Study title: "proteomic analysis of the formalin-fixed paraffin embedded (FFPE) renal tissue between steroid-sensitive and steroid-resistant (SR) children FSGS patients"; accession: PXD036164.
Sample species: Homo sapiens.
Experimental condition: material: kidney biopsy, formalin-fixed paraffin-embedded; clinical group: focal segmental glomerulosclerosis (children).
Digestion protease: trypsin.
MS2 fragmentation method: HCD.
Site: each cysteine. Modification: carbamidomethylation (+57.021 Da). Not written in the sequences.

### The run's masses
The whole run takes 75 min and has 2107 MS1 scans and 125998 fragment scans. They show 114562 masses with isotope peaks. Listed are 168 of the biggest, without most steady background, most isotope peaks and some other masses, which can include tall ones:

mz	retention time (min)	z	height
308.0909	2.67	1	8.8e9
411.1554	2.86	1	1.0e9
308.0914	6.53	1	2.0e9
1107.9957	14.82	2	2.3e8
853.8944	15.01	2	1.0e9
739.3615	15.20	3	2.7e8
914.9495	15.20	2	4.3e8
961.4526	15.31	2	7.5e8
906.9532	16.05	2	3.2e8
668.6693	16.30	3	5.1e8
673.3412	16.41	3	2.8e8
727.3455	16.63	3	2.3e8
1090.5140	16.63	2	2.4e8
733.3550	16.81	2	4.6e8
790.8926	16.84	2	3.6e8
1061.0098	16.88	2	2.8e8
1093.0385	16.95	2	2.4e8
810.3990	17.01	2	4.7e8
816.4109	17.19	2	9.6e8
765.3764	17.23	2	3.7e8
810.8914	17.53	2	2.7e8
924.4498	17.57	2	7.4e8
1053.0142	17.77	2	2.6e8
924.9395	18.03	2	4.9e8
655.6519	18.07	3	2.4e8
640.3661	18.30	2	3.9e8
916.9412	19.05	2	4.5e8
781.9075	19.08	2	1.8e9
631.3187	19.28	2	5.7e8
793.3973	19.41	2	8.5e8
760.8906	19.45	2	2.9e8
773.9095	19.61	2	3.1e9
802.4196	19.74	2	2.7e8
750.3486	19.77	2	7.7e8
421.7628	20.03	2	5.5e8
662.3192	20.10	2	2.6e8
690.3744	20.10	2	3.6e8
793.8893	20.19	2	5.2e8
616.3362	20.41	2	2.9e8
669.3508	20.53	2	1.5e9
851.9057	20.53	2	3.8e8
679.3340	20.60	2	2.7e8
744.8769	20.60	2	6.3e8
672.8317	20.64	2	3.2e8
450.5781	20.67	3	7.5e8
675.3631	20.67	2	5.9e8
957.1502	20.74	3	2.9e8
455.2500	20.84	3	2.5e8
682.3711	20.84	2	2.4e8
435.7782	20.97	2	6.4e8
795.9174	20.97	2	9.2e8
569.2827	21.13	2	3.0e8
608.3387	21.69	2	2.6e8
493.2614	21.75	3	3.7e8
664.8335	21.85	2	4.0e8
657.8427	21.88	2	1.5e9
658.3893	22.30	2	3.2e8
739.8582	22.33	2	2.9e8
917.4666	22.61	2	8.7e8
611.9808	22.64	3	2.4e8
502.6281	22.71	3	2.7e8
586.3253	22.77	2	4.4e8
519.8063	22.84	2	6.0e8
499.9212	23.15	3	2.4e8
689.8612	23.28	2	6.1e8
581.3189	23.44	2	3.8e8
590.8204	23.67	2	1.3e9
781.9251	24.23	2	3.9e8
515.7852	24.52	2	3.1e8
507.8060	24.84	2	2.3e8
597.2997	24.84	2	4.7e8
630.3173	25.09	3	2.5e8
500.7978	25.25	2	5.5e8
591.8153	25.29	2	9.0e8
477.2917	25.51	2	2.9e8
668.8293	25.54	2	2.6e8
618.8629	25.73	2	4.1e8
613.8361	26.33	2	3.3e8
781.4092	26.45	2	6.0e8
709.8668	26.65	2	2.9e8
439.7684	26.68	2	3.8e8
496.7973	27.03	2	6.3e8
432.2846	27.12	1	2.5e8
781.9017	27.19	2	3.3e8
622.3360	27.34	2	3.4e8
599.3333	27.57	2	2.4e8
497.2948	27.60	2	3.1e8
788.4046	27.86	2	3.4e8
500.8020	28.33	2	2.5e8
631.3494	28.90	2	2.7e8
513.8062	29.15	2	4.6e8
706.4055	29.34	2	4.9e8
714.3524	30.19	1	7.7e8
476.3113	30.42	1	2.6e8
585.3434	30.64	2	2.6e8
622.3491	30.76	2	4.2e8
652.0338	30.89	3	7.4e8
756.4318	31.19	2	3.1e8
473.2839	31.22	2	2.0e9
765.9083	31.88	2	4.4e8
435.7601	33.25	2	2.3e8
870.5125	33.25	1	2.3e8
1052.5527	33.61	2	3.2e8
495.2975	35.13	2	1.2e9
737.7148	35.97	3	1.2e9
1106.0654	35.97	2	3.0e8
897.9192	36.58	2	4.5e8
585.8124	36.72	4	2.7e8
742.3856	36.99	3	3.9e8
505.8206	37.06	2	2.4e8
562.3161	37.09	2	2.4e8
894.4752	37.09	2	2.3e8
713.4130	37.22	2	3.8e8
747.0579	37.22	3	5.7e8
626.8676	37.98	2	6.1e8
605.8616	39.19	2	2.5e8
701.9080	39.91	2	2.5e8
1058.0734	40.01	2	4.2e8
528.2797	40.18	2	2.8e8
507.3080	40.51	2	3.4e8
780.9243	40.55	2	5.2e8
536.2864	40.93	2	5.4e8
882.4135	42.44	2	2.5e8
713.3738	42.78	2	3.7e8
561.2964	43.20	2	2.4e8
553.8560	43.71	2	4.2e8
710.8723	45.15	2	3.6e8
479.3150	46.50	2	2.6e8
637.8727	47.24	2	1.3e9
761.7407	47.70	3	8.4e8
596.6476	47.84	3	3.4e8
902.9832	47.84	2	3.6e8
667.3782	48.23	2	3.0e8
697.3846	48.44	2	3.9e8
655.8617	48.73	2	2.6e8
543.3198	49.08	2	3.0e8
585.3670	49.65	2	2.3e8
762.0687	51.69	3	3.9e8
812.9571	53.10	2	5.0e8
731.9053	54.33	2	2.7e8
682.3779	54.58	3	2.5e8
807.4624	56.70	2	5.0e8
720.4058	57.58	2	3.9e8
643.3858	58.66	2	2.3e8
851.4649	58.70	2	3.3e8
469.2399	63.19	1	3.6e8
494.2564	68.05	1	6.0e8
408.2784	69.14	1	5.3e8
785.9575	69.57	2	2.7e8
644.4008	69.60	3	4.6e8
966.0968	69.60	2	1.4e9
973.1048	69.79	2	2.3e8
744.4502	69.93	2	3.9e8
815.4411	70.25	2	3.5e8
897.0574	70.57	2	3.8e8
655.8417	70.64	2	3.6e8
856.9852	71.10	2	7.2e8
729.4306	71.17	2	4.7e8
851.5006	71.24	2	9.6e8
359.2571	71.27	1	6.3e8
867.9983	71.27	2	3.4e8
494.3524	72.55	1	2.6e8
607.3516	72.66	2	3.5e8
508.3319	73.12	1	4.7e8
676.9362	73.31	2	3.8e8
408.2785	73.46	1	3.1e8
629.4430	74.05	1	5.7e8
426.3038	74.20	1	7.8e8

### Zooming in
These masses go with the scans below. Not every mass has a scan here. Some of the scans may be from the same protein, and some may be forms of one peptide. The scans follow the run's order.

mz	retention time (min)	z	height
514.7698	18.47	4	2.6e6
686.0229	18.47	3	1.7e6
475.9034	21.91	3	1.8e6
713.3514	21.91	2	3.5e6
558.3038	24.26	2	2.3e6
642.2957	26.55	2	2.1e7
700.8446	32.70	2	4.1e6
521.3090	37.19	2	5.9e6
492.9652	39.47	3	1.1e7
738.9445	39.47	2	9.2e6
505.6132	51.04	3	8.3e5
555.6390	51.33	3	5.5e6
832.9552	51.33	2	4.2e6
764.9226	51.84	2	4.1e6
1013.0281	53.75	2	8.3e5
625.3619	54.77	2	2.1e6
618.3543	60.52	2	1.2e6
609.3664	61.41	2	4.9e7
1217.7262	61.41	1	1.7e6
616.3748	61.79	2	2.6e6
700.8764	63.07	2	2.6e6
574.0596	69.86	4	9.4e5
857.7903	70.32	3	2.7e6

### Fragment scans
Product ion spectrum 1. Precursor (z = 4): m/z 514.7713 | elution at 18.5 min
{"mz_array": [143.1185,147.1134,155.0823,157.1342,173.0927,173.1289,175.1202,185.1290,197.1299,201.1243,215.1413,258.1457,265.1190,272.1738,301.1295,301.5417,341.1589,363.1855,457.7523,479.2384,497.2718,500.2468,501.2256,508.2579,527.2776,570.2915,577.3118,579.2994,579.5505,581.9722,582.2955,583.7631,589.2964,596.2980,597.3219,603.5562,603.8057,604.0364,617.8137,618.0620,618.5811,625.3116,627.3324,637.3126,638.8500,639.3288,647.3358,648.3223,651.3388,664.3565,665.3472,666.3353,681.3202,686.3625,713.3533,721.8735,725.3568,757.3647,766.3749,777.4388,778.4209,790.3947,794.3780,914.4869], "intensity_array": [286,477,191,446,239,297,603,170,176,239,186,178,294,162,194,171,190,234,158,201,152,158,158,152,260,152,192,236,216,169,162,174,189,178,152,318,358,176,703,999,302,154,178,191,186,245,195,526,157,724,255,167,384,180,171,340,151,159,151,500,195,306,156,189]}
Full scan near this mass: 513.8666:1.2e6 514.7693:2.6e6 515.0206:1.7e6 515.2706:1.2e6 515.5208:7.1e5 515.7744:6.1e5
Peptide call: LAEYHAK[Formyl]ATEHLSTLSEK (favoured); or LAEYHAKAT[Formyl]EHLSTLSEK (outside chance)
Assigned peaks (top candidate):
* 147.1134 = y_1
* 157.1342 = a_2
* 173.0927 = y_3-H2O++
* 185.1290 = b_2
* 258.1457 = y_2-H2O
* 363.1855 = y_3
* 457.7523 = y_8++
* 527.2776 = y_14+++
* 577.3118 = y_5
* 637.3126 = b_17+++
* 647.3358 = y_6-NH3
* 648.3223 = y_17+++
* 664.3565 = y_6
* 686.3625 = y_12++
* 713.3533 = y_13-NH3++
* 721.8735 = y_13++
* 777.4388 = y_7
* 790.3947 = y_14++
* 914.4869 = y_8

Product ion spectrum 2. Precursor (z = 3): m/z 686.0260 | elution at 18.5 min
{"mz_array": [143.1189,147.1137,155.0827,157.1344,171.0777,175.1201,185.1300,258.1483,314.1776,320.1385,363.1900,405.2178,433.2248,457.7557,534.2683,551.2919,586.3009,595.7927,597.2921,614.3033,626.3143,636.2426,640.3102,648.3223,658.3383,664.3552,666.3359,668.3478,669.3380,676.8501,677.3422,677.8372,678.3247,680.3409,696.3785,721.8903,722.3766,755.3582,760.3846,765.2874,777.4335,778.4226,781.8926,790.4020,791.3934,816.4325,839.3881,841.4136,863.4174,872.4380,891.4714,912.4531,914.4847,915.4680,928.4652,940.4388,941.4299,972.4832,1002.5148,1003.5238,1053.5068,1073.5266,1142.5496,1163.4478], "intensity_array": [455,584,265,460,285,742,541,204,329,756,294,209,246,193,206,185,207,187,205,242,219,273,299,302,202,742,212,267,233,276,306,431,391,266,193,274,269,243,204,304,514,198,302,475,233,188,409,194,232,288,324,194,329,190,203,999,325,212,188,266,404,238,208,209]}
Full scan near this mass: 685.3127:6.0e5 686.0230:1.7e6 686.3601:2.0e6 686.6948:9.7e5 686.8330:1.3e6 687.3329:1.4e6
Peptide call: LAEYHAK[Formyl]ATEHLSTLSEK (probable)
Assigned peaks:
* 147.1137 = y_1
* 157.1344 = a_2
* 185.1300 = b_2
* 258.1483 = y_2-H2O
* 314.1776 = b_3
* 363.1900 = y_3
* 457.7557 = y_8++
* 586.3009 = a_5
* 614.3033 = b_5
* 640.3102 = b_11++
* 648.3223 = y_17+++
* 664.3552 = y_6
* 677.3422 = y_12-H2O++
* 677.8372 = y_12-NH3++
* 680.3409 = p-NH3+++
* 721.8903 = y_13++
* 777.4335 = y_7
* 781.8926 = b_14-H2O++
* 790.4020 = y_14++
* 841.4136 = b_7
* 863.4174 = y_15-NH3++
* 912.4531 = b_8
* 914.4847 = y_8
* 1142.5496 = b_10

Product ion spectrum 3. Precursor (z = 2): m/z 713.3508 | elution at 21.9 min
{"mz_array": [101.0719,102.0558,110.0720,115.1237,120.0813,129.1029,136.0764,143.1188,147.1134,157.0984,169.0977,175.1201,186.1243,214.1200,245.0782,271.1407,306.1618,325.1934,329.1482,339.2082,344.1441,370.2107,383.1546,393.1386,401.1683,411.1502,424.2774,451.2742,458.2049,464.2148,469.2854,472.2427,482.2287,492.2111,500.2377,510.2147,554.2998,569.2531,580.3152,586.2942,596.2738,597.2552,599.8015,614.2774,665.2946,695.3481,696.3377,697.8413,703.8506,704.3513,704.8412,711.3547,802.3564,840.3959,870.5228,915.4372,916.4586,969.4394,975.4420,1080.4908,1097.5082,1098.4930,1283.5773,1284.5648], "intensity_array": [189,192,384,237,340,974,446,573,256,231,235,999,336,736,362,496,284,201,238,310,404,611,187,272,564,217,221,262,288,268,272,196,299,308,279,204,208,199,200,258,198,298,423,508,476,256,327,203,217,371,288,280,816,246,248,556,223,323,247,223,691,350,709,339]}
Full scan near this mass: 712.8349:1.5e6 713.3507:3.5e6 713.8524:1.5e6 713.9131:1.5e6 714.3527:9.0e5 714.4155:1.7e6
Peptide call: K[Methyl]WQEEMELYR (probable)
Assigned peaks:
* 101.0719 = imm. Q
* 102.0558 = imm. E
* 115.1237 = a_1
* 136.0764 = imm. Y
* 175.1201 = y_1
* 451.2742 = y_3
* 580.3152 = y_4
* 586.2942 = b_4
* 704.3513 = p-H2O++
* 704.8412 = p-NH3++
* 711.3547 = y_5
* 840.3959 = y_6
* 969.4394 = y_7
* 975.4420 = b_7
* 1080.4908 = y_8-NH3
* 1097.5082 = y_8
* 1283.5773 = y_9

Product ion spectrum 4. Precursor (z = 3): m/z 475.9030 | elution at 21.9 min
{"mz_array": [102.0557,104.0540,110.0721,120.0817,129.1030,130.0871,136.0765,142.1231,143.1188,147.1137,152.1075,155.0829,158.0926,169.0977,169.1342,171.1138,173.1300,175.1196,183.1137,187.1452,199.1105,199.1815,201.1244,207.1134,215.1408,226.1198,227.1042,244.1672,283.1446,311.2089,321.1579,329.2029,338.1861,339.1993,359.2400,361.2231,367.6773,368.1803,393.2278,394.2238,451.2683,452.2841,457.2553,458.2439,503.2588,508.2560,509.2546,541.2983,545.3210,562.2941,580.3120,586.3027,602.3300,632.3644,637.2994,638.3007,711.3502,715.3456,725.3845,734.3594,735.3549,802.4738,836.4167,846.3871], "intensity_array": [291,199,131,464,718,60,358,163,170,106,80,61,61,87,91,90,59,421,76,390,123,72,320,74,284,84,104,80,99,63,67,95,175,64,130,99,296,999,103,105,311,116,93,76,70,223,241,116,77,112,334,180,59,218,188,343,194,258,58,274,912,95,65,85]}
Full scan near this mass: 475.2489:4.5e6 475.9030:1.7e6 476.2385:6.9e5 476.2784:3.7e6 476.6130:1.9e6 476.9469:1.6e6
Peptide call: unknown

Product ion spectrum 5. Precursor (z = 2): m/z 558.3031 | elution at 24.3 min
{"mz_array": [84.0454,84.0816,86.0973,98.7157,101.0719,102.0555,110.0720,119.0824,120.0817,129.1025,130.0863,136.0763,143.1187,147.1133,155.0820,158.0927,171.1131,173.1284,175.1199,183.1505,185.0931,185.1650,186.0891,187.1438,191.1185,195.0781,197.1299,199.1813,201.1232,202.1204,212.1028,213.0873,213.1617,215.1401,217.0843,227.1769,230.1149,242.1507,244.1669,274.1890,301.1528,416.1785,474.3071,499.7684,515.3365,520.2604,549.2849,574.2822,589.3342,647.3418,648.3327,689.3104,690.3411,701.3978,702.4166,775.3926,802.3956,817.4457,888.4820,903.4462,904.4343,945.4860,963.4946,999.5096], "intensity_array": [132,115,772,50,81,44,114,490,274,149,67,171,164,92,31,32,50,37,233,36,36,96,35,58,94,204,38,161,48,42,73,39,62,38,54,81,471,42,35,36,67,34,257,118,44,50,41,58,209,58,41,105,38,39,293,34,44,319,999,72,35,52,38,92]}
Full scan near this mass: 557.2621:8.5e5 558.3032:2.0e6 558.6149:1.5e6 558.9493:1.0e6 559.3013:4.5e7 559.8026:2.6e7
Peptide call: VLTLDGMNPR (secure)
Assigned peaks:
* 86.0973 = imm. L/I
* 158.0927 = y_1-NH3
* 175.1199 = y_1
* 185.1650 = a_2
* 213.1617 = b_2
* 499.7684 = y_9-H2O++
* 574.2822 = y_5
* 689.3104 = y_6
* 802.3956 = y_7
* 903.4462 = y_8
* 999.5096 = y_9-NH3

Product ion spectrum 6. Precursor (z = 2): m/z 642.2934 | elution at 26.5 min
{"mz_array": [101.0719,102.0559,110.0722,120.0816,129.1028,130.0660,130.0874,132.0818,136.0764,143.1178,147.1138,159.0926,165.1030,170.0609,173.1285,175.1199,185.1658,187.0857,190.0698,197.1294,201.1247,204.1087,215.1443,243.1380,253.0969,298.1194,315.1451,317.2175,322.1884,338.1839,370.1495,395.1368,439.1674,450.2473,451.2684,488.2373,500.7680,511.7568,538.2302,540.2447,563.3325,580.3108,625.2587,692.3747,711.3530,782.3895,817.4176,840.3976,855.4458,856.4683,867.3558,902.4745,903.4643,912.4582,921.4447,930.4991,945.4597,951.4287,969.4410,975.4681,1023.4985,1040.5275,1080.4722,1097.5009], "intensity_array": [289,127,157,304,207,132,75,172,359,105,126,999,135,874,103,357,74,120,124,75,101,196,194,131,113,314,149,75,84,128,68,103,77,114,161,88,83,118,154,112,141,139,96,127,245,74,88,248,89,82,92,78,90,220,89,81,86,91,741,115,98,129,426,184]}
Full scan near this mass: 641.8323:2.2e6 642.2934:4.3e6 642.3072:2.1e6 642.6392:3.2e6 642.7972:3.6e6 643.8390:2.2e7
Against scan 3, this peptide measures about 142.11 Da lighter. The peaks in common include that scan's y_1, y_3, y_4, y_5, y_6, y_7 and y_8.
Peptide call: WQEEMELYR (secure)
Assigned peaks:
* 101.0719 = imm. Q
* 102.0559 = imm. E
* 136.0764 = imm. Y
* 159.0926 = imm. W
* 175.1199 = y_1
* 298.1194 = b_2-NH3
* 315.1451 = b_2
* 338.1839 = y_2
* 451.2684 = y_3
* 540.2447 = y_8-H2O++
* 580.3108 = y_4
* 711.3530 = y_5
* 840.3976 = y_6
* 951.4287 = y_7-H2O
* 969.4410 = y_7
* 1080.4722 = y_8-NH3
* 1097.5009 = y_8
Likely co-fragmented peptide: DHADVSNQLYACYAIGK, charge 3, m/z 642.31; its peaks: y_1 147.1138, b_2 253.0969, y_3 317.2175, b_5 538.2302, b_6 625.2587, y_7 782.3895, y_8 945.4597

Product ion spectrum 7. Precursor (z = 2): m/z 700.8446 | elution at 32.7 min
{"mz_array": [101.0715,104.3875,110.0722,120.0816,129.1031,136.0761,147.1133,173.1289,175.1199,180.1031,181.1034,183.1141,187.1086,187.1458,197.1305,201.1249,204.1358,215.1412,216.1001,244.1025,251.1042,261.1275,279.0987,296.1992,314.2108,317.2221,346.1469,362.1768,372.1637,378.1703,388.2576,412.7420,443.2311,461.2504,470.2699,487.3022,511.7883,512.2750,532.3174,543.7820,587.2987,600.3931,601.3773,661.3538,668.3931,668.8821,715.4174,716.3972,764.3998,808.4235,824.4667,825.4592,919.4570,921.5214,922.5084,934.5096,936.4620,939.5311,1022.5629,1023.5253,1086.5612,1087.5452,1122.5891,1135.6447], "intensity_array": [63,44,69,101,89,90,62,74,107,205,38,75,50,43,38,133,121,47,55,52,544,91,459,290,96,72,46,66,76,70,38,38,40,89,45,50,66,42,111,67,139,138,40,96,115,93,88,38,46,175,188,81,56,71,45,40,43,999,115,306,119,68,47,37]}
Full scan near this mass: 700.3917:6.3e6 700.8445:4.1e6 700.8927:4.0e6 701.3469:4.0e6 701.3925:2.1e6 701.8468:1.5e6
Peptide call: DYVSQFEGSALGK (secure)
Assigned peaks:
* 101.0715 = imm. Q
* 120.0816 = imm. F
* 129.1031 = y_1-H2O
* 136.0761 = imm. Y
* 147.1133 = y_1
* 187.1086 = y_2-NH3
* 204.1358 = y_2
* 216.1001 = int. GSA
* 251.1042 = a_2
* 279.0987 = b_2
* 317.2221 = y_3
* 378.1703 = b_3
* 388.2576 = y_4
* 532.3174 = y_6
* 661.3538 = y_7
* 808.4235 = y_8
* 919.4570 = y_9-NH3
* 1023.5253 = y_10
* 1122.5891 = y_11

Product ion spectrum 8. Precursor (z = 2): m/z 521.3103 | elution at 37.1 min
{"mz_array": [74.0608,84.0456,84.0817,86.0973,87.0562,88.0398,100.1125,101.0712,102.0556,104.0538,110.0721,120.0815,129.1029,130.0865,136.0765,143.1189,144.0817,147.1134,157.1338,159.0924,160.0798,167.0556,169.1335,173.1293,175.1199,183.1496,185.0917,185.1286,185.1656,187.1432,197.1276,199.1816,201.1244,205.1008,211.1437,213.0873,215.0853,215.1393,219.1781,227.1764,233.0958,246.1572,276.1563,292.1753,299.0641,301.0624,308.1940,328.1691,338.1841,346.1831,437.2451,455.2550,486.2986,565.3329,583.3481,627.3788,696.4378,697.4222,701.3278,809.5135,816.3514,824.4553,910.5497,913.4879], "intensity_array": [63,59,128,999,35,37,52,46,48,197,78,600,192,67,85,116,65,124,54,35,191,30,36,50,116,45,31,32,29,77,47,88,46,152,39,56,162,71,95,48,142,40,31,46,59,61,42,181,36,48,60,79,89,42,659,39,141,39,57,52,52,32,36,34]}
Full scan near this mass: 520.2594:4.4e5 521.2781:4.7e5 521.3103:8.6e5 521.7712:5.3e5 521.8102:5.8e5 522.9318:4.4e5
Peptide call: MTILPPLEK (secure)
Assigned peaks:
* 74.0608 = imm. T
* 84.0456 = imm. E-H2O
* 84.0817 = imm. K-NH3
* 86.0973 = imm. L/I
* 102.0556 = imm. E
* 104.0538 = imm. M
* 129.1029 = y_1-H2O
* 130.0865 = y_1-NH3
* 147.1134 = y_1
* 183.1496 = int. LP-CO
* 187.1432 = int. TI-CO
* 197.1276 = int. TI-H2O
* 199.1816 = int. IL-CO
* 205.1008 = a_2
* 211.1437 = int. LP
* 215.0853 = b_2-H2O
* 215.1393 = int. TI
* 227.1764 = int. IL
* 233.0958 = b_2
* 276.1563 = y_2
* 292.1753 = y_5++
* 328.1691 = b_3-H2O
* 346.1831 = b_3
* 486.2986 = y_4
* 565.3329 = y_5-H2O
* 583.3481 = y_5
* 696.4378 = y_6
* 809.5135 = y_7
* 910.5497 = y_8

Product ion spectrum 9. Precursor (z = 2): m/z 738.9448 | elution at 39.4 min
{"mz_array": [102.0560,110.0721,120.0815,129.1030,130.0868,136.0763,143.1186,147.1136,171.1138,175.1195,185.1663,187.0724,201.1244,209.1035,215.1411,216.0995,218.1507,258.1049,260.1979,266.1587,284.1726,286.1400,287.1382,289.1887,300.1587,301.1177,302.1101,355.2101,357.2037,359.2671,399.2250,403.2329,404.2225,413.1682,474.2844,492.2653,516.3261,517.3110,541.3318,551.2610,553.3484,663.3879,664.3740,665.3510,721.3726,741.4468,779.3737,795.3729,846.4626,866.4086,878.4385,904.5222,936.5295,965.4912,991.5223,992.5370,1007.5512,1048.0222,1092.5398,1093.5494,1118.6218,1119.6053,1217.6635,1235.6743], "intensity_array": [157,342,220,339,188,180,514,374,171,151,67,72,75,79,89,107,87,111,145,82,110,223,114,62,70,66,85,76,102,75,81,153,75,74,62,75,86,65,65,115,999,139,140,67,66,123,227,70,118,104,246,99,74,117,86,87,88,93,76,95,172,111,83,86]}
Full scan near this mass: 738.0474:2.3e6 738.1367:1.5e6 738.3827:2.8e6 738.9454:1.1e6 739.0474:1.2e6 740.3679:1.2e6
Peptide call: VK[Methyl]DLATVYVDVLK (probable)
Assigned peaks:
* 129.1030 = y_1-H2O
* 130.0868 = y_1-NH3
* 136.0763 = imm. Y
* 147.1136 = y_1
* 260.1979 = y_2
* 359.2671 = y_3
* 474.2844 = y_4
* 541.3318 = b_5
* 741.4468 = b_7
* 904.5222 = b_8
* 936.5295 = y_8
* 1118.6218 = b_10
* 1217.6635 = b_11
* 1235.6743 = y_11

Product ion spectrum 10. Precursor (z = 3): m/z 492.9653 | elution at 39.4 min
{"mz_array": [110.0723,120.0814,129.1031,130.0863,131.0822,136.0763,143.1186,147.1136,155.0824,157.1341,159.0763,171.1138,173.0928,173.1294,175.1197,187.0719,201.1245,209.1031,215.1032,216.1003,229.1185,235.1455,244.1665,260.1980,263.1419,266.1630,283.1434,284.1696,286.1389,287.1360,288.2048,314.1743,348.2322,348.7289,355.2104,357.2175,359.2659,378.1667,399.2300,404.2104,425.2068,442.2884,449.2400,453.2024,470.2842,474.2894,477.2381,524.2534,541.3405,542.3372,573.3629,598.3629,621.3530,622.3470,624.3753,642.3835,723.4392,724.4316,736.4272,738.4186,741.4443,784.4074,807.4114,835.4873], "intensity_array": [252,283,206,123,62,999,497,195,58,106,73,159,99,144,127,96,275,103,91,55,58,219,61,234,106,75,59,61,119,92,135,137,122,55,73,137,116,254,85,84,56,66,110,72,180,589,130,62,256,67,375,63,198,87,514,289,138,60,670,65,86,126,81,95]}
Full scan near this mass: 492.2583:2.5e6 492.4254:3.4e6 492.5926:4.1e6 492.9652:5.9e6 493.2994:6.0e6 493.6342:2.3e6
The same neutral mass as scan 9, in a different charge state and at about the same time. Recurring here: scan 9's b_5, b_7, y_1, y_2, y_3 and y_4.
Peptide call: VK[Methyl]DLATVYVDVLK (favoured); or VKD[Methyl]LATVYVDVLK (outside chance)
Assigned peaks (top candidate):
* 129.1031 = y_1-H2O
* 130.0863 = y_1-NH3
* 136.0763 = imm. Y
* 147.1136 = y_1
* 155.0824 = int. AT-H2O
* 173.0928 = int. AT
* 173.1294 = int. TV-CO
* 201.1245 = int. TV
* 215.1032 = int. VD
* 229.1185 = int. DL
* 235.1455 = int. VY-CO
* 260.1980 = y_2
* 263.1419 = int. VY
* 314.1743 = int. VDV
* 357.2175 = b_3
* 359.2659 = y_3
* 378.1667 = int. YVD
* 474.2894 = y_4
* 477.2381 = int. VYVD
* 541.3405 = b_5
* 573.3629 = y_5
* 624.3753 = b_6-H2O
* 642.3835 = b_6
* 723.4392 = b_7-H2O
* 724.4316 = b_7-NH3
* 736.4272 = y_6
* 741.4443 = b_7
* 835.4873 = y_7

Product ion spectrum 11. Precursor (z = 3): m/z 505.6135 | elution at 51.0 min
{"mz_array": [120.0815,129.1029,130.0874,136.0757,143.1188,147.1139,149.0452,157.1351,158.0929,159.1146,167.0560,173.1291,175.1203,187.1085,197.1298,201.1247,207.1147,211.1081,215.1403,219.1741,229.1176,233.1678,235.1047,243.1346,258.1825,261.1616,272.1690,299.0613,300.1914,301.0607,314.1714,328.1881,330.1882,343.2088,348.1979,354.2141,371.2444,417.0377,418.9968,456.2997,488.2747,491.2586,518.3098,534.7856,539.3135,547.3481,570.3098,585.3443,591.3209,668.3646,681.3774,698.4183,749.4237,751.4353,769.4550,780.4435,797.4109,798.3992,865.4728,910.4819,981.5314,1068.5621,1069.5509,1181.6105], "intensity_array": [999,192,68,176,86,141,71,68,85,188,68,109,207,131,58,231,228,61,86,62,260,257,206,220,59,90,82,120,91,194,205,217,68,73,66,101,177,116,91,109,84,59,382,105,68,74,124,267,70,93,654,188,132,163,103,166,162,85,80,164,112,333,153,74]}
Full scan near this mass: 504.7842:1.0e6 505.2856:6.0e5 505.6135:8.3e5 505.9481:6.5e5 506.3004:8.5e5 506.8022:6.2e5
Peptide call: VSFLSALEEYTKK (secure)
Assigned peaks:
* 120.0815 = imm. F
* 129.1029 = y_1-H2O
* 130.0874 = y_1-NH3
* 136.0757 = imm. Y
* 147.1139 = y_1
* 159.1146 = a_2
* 187.1085 = b_2
* 258.1825 = y_2-NH3
* 261.1616 = y_4-H2O++
* 314.1714 = int. ALE
* 534.7856 = y_9++
* 539.3135 = y_4
* 591.3209 = y_10++
* 668.3646 = y_5
* 797.4109 = y_6
* 910.4819 = y_7
* 981.5314 = y_8
* 1068.5621 = y_9

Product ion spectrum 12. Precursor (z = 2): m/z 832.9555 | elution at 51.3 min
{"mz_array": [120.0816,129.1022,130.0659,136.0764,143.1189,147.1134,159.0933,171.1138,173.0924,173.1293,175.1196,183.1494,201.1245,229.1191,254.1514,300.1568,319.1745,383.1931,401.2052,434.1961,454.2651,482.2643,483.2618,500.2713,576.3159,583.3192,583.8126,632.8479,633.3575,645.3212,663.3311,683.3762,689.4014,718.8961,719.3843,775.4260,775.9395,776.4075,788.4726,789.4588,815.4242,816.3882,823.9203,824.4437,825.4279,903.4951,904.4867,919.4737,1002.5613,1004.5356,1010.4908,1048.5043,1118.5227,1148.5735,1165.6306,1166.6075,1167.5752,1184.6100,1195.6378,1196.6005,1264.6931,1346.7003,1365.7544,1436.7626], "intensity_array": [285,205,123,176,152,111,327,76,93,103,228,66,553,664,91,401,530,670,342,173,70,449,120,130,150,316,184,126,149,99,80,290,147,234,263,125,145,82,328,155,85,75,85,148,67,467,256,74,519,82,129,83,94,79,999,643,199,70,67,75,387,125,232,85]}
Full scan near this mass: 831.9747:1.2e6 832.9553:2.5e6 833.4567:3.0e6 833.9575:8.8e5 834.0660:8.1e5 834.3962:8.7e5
Peptide call: DLATVYVDVLK[Methyl]DSGR (probable)
Assigned peaks:
* 136.0764 = imm. Y
* 173.0924 = int. AT
* 175.1196 = y_1
* 201.1245 = a_2
* 229.1191 = b_2
* 300.1568 = b_3
* 319.1745 = y_3
* 383.1931 = b_4-H2O
* 401.2052 = b_4
* 434.1961 = y_4
* 482.2643 = b_5-H2O
* 500.2713 = b_5
* 576.3159 = y_5
* 583.3192 = y_10++
* 632.8479 = y_11++
* 645.3212 = b_6-H2O
* 663.3311 = b_6
* 683.3762 = y_12++
* 689.4014 = y_6
* 718.8961 = y_13++
* 775.4260 = y_14++
* 788.4726 = y_7
* 824.4437 = p-NH3++
* 903.4951 = y_8
* 1002.5613 = y_9
* 1148.5735 = y_10-NH3
* 1165.6306 = y_10
* 1264.6931 = y_11
* 1346.7003 = b_12
* 1365.7544 = y_12
* 1436.7626 = y_13

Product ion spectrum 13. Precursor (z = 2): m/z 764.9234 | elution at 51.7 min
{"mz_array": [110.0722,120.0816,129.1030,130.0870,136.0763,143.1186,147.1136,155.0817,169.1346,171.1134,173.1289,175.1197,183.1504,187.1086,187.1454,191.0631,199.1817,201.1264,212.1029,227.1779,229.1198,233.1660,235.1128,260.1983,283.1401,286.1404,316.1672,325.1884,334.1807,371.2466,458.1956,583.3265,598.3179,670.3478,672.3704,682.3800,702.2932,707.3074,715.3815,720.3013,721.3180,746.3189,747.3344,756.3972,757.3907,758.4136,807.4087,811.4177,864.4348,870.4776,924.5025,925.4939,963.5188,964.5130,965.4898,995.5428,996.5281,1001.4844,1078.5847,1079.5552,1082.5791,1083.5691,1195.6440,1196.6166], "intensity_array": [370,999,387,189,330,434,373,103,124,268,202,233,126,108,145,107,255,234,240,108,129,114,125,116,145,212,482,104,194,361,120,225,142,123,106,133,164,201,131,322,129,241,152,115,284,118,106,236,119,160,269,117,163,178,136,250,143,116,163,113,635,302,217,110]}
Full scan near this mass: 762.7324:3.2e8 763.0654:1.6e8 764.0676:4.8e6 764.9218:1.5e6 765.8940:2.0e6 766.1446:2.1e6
Against scan 11, the neutral mass is about 14.01 Da heavier. Shared peaks include that scan's b_2 and y_1. Shifted by that mass: scan 11's y_5 to 682.3800, y_6 to 811.4177, y_7 to 924.5025, y_8 to 995.5428, y_9 to 1082.5791.
Peptide call: VSFLSALEEYTK[Methyl]K (favoured); or VSFLSALEE[Methyl]YTKK (outside chance)
Assigned peaks (top candidate):
* 120.0816 = imm. F
* 129.1030 = y_1-H2O
* 130.0870 = y_1-NH3
* 136.0763 = imm. Y
* 147.1136 = y_1
* 187.1086 = b_2
* 316.1672 = b_3-H2O
* 334.1807 = b_3
* 682.3800 = y_5
* 715.3815 = y_12++
* 756.3972 = p-NH3++
* 811.4177 = y_6
* 924.5025 = y_7
* 995.5428 = y_8
* 1082.5791 = y_9
* 1195.6440 = y_10

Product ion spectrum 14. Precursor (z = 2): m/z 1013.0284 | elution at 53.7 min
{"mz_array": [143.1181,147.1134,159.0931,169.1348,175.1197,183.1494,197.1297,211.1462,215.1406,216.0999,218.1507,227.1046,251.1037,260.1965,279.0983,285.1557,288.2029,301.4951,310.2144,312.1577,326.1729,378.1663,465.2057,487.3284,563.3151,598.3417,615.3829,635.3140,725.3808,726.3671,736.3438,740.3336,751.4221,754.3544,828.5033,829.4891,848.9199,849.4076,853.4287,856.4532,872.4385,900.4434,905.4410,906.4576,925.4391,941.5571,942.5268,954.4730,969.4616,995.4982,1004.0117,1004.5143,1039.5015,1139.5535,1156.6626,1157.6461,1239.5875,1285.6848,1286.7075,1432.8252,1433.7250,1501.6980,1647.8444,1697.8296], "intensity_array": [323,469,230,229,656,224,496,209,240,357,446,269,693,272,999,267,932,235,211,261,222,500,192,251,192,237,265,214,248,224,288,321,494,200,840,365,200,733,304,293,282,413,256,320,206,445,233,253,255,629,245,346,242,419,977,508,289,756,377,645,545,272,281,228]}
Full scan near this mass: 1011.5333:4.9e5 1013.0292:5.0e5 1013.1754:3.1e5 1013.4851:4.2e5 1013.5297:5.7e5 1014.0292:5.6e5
Relative to scan 7, the neutral mass is about 624.37 Da heavier. Shared peaks include that scan's b_2, b_3 and y_1. Shifted by that mass: that scan's y_2 to 828.5033 (y_7 here), y_6 to 1156.6626 (y_11 here).
Peptide call: DYVSQFEGSALGK[Formyl]QLNLK (probable)
Assigned peaks:
* 147.1134 = y_1
* 216.0999 = int. GSA
* 251.1037 = a_2
* 260.1965 = y_2
* 279.0983 = b_2
* 378.1663 = b_3
* 465.2057 = b_4
* 487.3284 = y_4
* 615.3829 = y_5
* 740.3336 = b_6
* 828.5033 = y_7
* 1004.0117 = p-H2O++
* 1004.5143 = p-NH3++
* 1156.6626 = y_11
* 1647.8444 = y_15

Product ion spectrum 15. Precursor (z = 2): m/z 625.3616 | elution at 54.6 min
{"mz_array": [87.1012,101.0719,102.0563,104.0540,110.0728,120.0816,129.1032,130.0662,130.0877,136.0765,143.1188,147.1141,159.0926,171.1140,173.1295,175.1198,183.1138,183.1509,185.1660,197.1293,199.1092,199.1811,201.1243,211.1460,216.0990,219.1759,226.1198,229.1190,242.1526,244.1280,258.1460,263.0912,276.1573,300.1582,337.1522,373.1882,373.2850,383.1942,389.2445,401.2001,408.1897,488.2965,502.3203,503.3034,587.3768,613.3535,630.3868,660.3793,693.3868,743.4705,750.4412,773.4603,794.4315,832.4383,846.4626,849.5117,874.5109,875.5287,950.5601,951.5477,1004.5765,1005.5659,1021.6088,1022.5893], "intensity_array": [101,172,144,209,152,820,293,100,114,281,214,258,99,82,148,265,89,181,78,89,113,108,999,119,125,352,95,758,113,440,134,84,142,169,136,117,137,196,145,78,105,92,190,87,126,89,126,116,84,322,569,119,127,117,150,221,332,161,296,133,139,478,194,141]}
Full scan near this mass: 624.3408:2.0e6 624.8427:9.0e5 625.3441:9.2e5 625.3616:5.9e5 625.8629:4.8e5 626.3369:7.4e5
Peptide call: no confident match

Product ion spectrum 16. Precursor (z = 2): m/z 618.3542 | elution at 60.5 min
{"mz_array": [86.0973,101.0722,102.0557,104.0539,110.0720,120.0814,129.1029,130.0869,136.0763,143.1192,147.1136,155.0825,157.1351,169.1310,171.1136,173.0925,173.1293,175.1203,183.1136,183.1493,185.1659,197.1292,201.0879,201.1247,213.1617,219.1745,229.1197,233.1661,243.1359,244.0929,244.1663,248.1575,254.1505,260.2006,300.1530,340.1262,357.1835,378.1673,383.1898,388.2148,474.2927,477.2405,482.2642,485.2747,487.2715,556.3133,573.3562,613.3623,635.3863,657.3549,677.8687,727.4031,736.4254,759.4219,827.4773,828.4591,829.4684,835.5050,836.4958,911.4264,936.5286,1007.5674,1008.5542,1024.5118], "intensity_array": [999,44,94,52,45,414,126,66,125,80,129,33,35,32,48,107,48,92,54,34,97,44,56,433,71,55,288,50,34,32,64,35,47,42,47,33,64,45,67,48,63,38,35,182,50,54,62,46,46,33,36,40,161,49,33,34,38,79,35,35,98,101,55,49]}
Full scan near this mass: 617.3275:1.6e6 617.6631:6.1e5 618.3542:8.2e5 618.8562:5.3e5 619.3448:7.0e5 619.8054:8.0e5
Compared with scan 9, the neutral mass is about 241.18 Da lighter. Recurring here: scan 9's y_1, y_2, y_4 and y_8. Shifted by that mass: that scan's b_5 to 300.1530 (b_3 here).
Peptide call: DLATVYVDVLK (secure)
Assigned peaks:
* 86.0973 = imm. L/I
* 129.1029 = y_1-H2O
* 130.0869 = y_1-NH3
* 136.0763 = imm. Y
* 147.1136 = y_1
* 155.0825 = int. AT-H2O
* 173.0925 = int. AT
* 185.1659 = int. VL-CO
* 201.1247 = a_2
* 213.1617 = int. VL
* 229.1197 = b_2
* 260.2006 = y_2
* 300.1530 = b_3
* 378.1673 = int. YVD
* 383.1898 = b_4-H2O
* 474.2927 = y_4
* 482.2642 = b_5-H2O
* 573.3562 = y_5
* 736.4254 = y_6
* 835.5050 = y_7
* 936.5286 = y_8
* 1007.5674 = y_9

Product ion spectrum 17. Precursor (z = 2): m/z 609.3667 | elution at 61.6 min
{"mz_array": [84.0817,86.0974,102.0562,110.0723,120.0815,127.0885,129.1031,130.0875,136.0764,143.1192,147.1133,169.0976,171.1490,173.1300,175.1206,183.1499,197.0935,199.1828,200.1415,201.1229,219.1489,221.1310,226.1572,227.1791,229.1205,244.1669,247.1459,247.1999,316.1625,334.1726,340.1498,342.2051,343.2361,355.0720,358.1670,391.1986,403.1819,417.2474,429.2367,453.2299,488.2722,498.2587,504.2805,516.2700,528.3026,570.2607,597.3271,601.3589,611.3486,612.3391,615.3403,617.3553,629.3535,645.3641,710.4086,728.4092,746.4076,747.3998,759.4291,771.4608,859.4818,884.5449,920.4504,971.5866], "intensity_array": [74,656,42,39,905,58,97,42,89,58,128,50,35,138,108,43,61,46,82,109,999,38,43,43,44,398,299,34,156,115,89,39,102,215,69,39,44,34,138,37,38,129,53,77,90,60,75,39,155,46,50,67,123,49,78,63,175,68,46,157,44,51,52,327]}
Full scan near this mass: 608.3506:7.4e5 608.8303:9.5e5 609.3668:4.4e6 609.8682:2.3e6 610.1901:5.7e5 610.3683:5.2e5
Peptide call: FVSISDLLVPK (secure)
Assigned peaks:
* 84.0817 = imm. K-NH3
* 86.0974 = imm. L/I
* 120.0815 = imm. F
* 129.1031 = y_1-H2O
* 130.0875 = y_1-NH3
* 147.1133 = y_1
* 173.1300 = int. SI-CO
* 201.1229 = int. SI
* 219.1489 = a_2
* 226.1572 = y_2-H2O
* 229.1205 = int. DL
* 244.1669 = y_2
* 247.1459 = b_2
* 316.1625 = b_3-H2O
* 334.1726 = b_3
* 342.2051 = int. DLL
* 343.2361 = y_3
* 403.1819 = int. SISD
* 429.2367 = int. ISDL
* 771.4608 = y_7
* 884.5449 = y_8
* 971.5866 = y_9

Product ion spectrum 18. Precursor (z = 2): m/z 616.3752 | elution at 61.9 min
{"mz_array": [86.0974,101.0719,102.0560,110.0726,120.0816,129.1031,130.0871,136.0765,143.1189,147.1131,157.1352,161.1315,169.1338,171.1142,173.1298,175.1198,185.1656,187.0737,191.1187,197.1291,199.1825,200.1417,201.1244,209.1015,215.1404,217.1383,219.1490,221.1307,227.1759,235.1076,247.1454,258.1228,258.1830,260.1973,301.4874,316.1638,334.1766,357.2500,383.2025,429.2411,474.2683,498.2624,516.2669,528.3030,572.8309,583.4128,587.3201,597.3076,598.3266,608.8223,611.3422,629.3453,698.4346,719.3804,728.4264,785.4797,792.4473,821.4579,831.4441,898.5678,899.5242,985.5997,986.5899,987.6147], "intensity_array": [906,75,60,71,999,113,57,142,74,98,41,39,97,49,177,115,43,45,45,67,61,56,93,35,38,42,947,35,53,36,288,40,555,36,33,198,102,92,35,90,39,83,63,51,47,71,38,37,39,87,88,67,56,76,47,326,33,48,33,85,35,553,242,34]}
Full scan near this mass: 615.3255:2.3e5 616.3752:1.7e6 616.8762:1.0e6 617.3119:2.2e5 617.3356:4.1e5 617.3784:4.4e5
Peptide call: no peptide assigned

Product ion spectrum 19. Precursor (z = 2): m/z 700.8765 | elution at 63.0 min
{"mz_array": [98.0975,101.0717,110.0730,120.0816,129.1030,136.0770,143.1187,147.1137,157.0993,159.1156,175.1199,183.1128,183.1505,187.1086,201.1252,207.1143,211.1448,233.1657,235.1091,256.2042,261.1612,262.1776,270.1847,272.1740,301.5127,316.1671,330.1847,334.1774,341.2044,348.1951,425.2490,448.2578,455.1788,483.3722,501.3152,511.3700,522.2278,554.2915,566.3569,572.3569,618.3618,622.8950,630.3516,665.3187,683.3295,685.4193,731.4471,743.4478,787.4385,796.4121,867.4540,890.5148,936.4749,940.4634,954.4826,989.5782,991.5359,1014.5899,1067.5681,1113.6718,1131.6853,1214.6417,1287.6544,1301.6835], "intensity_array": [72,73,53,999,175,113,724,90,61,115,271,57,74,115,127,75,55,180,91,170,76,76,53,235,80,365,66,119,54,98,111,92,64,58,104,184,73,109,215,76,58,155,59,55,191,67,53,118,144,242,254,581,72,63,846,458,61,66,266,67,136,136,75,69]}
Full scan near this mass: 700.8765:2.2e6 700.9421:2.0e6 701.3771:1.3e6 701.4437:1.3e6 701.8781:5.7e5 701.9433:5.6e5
Peptide call: VSFLSALEEYTK[Methyl] (outside chance); or VSFLSALEE[Methyl]YTK (outside chance)
Assigned peaks (top candidate):
* 120.0816 = imm. F
* 136.0770 = imm. Y
* 143.1187 = y_1-H2O
* 159.1156 = a_2
* 183.1128 = int. LS-H2O
* 187.1086 = b_2
* 201.1252 = int. LS
* 207.1143 = int. SF-CO
* 233.1657 = int. FL-CO
* 235.1091 = int. SF
* 261.1612 = int. FL
* 262.1776 = y_2
* 316.1671 = b_3-H2O
* 330.1847 = int. SFL-H2O
* 334.1774 = b_3
* 348.1951 = int. SFL
* 554.2915 = y_4
* 665.3187 = y_5-H2O
* 683.3295 = y_5
* 796.4121 = y_6
* 867.4540 = y_7
* 936.4749 = y_8-H2O
* 954.4826 = y_8
* 1067.5681 = y_9
* 1214.6417 = y_10

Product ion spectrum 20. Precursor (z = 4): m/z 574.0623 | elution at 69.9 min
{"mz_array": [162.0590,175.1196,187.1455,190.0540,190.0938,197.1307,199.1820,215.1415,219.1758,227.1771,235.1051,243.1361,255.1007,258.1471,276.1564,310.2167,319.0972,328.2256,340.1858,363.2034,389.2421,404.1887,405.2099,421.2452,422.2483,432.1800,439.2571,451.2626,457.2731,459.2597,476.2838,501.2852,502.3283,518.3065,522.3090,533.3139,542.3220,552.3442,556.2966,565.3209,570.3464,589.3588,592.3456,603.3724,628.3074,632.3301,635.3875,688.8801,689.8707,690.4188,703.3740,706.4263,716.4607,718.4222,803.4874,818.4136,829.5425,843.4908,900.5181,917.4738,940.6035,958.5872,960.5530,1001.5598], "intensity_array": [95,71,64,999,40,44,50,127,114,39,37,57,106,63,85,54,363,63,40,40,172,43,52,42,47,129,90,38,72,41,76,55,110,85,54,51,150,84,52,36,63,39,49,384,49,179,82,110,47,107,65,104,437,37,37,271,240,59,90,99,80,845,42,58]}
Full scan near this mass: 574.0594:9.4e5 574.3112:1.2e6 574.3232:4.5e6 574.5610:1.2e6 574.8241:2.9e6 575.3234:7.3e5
Peptide call: K[Methyl]FDLGQDVIDFTGHALALYR (favoured); or KFD[Methyl]LGQDVIDFTGHALALYR (outside chance)
Assigned peaks (top candidate):
* 175.1196 = y_1
* 405.2099 = b_3
* 422.2483 = y_7++
* 451.2626 = y_3
* 501.2852 = y_9++
* 518.3065 = b_4
* 522.3090 = y_4
* 632.3301 = y_11++
* 635.3875 = y_5
* 688.8801 = y_12++
* 703.3740 = b_6
* 706.4263 = y_6
* 818.4136 = b_7
* 843.4908 = y_7
* 900.5181 = y_8
* 917.4738 = b_8
* 1001.5598 = y_9

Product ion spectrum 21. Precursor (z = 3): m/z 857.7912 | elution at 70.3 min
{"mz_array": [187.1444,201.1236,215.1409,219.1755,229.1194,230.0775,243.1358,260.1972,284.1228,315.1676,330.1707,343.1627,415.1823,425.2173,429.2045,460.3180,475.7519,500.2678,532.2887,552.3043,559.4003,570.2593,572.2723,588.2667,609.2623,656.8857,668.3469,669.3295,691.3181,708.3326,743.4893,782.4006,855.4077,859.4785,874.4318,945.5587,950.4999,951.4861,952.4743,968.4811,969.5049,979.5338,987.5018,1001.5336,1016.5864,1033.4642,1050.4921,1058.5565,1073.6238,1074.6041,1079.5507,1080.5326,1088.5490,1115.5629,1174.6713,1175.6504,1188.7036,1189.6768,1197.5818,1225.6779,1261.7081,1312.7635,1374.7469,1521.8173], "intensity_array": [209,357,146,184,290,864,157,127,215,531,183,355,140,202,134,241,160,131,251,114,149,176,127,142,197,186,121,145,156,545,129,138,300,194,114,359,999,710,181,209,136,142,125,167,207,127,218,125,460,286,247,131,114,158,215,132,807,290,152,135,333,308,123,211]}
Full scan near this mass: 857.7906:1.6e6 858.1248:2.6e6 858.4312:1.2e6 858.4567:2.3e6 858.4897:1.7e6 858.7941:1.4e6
Peptide call: DGGIPADPNNVFLSTGASDAIVTVLK (probable)
Assigned peaks:
* 230.0775 = b_3
* 260.1972 = y_2
* 284.1228 = int. PAD
* 315.1676 = a_4
* 343.1627 = b_4
* 425.2173 = int. PNNV
* 460.3180 = y_4
* 609.2623 = int. PADPNN
* 743.4893 = y_7
* 859.4785 = y_17-NH3++
* 945.5587 = y_9
* 1016.5864 = y_10
* 1033.4642 = b_11-NH3
* 1050.4921 = b_11
* 1073.6238 = y_11
* 1174.6713 = y_12
* 1261.7081 = y_13

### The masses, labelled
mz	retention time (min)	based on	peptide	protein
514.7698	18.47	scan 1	LAEYHAK[Formyl]ATEHLSTLSEK (site uncertain)	APOA1
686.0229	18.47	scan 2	LAEYHAK[Formyl]ATEHLSTLSEK	APOA1
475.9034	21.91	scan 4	unknown	-
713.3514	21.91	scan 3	K[Methyl]WQEEMELYR	APOA1
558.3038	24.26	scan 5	VLTLDGMNPR	GPT
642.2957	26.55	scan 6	WQEEMELYR	APOA1
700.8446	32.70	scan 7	DYVSQFEGSALGK	APOA1
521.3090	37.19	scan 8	MTILPPLEK	GPT
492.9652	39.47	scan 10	VK[Methyl]DLATVYVDVLK (site uncertain)	APOA1
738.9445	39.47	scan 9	VK[Methyl]DLATVYVDVLK	APOA1
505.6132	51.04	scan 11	VSFLSALEEYTKK	APOA1
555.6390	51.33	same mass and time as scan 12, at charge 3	DLATVYVDVLK[Methyl]DSGR	APOA1
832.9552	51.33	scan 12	DLATVYVDVLK[Methyl]DSGR	APOA1
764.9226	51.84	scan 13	VSFLSALEEYTK[Methyl]K (site uncertain)	APOA1
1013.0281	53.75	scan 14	DYVSQFEGSALGK[Formyl]QLNLK	APOA1
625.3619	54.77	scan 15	unknown	-
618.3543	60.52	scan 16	DLATVYVDVLK	APOA1
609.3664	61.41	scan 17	FVSISDLLVPK	GDI2
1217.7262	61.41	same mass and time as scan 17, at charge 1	FVSISDLLVPK	GDI2
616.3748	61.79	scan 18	unknown	-
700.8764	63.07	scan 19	VSFLSALEEYTK[Methyl] (only a guess)	APOA1, if the peptide is right
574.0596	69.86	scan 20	K[Methyl]FDLGQDVIDFTGHALALYR (site uncertain)	GDI2 (or a close relative)
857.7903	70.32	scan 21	DGGIPADPNNVFLSTGASDAIVTVLK	GPT

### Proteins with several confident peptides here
- Scans 1, 2, 3, 6, 7, 9, 10, 11, 12, 13, 14 and 16: 9 peptides of Apolipoprotein A-I (APOA1, P02647). These scans cover residues 35-69, 131-140, 213-230 and 251-263 of its 267 residues. Scan 19 may belong here too.
- Scans 5, 8 and 21: 3 peptides of Alanine aminotransferase 1 (GPT, P24298). These scans cover residues 20-29, 144-169 and 468-476 of its 496 residues.
- Scans 17 and 20: 2 peptides of Rab GDP dissociation inhibitor beta (GDI2, P50395). These scans cover residues 174-193 and 380-390 of its 445 residues. 1 of the peptides could also come from a close relative.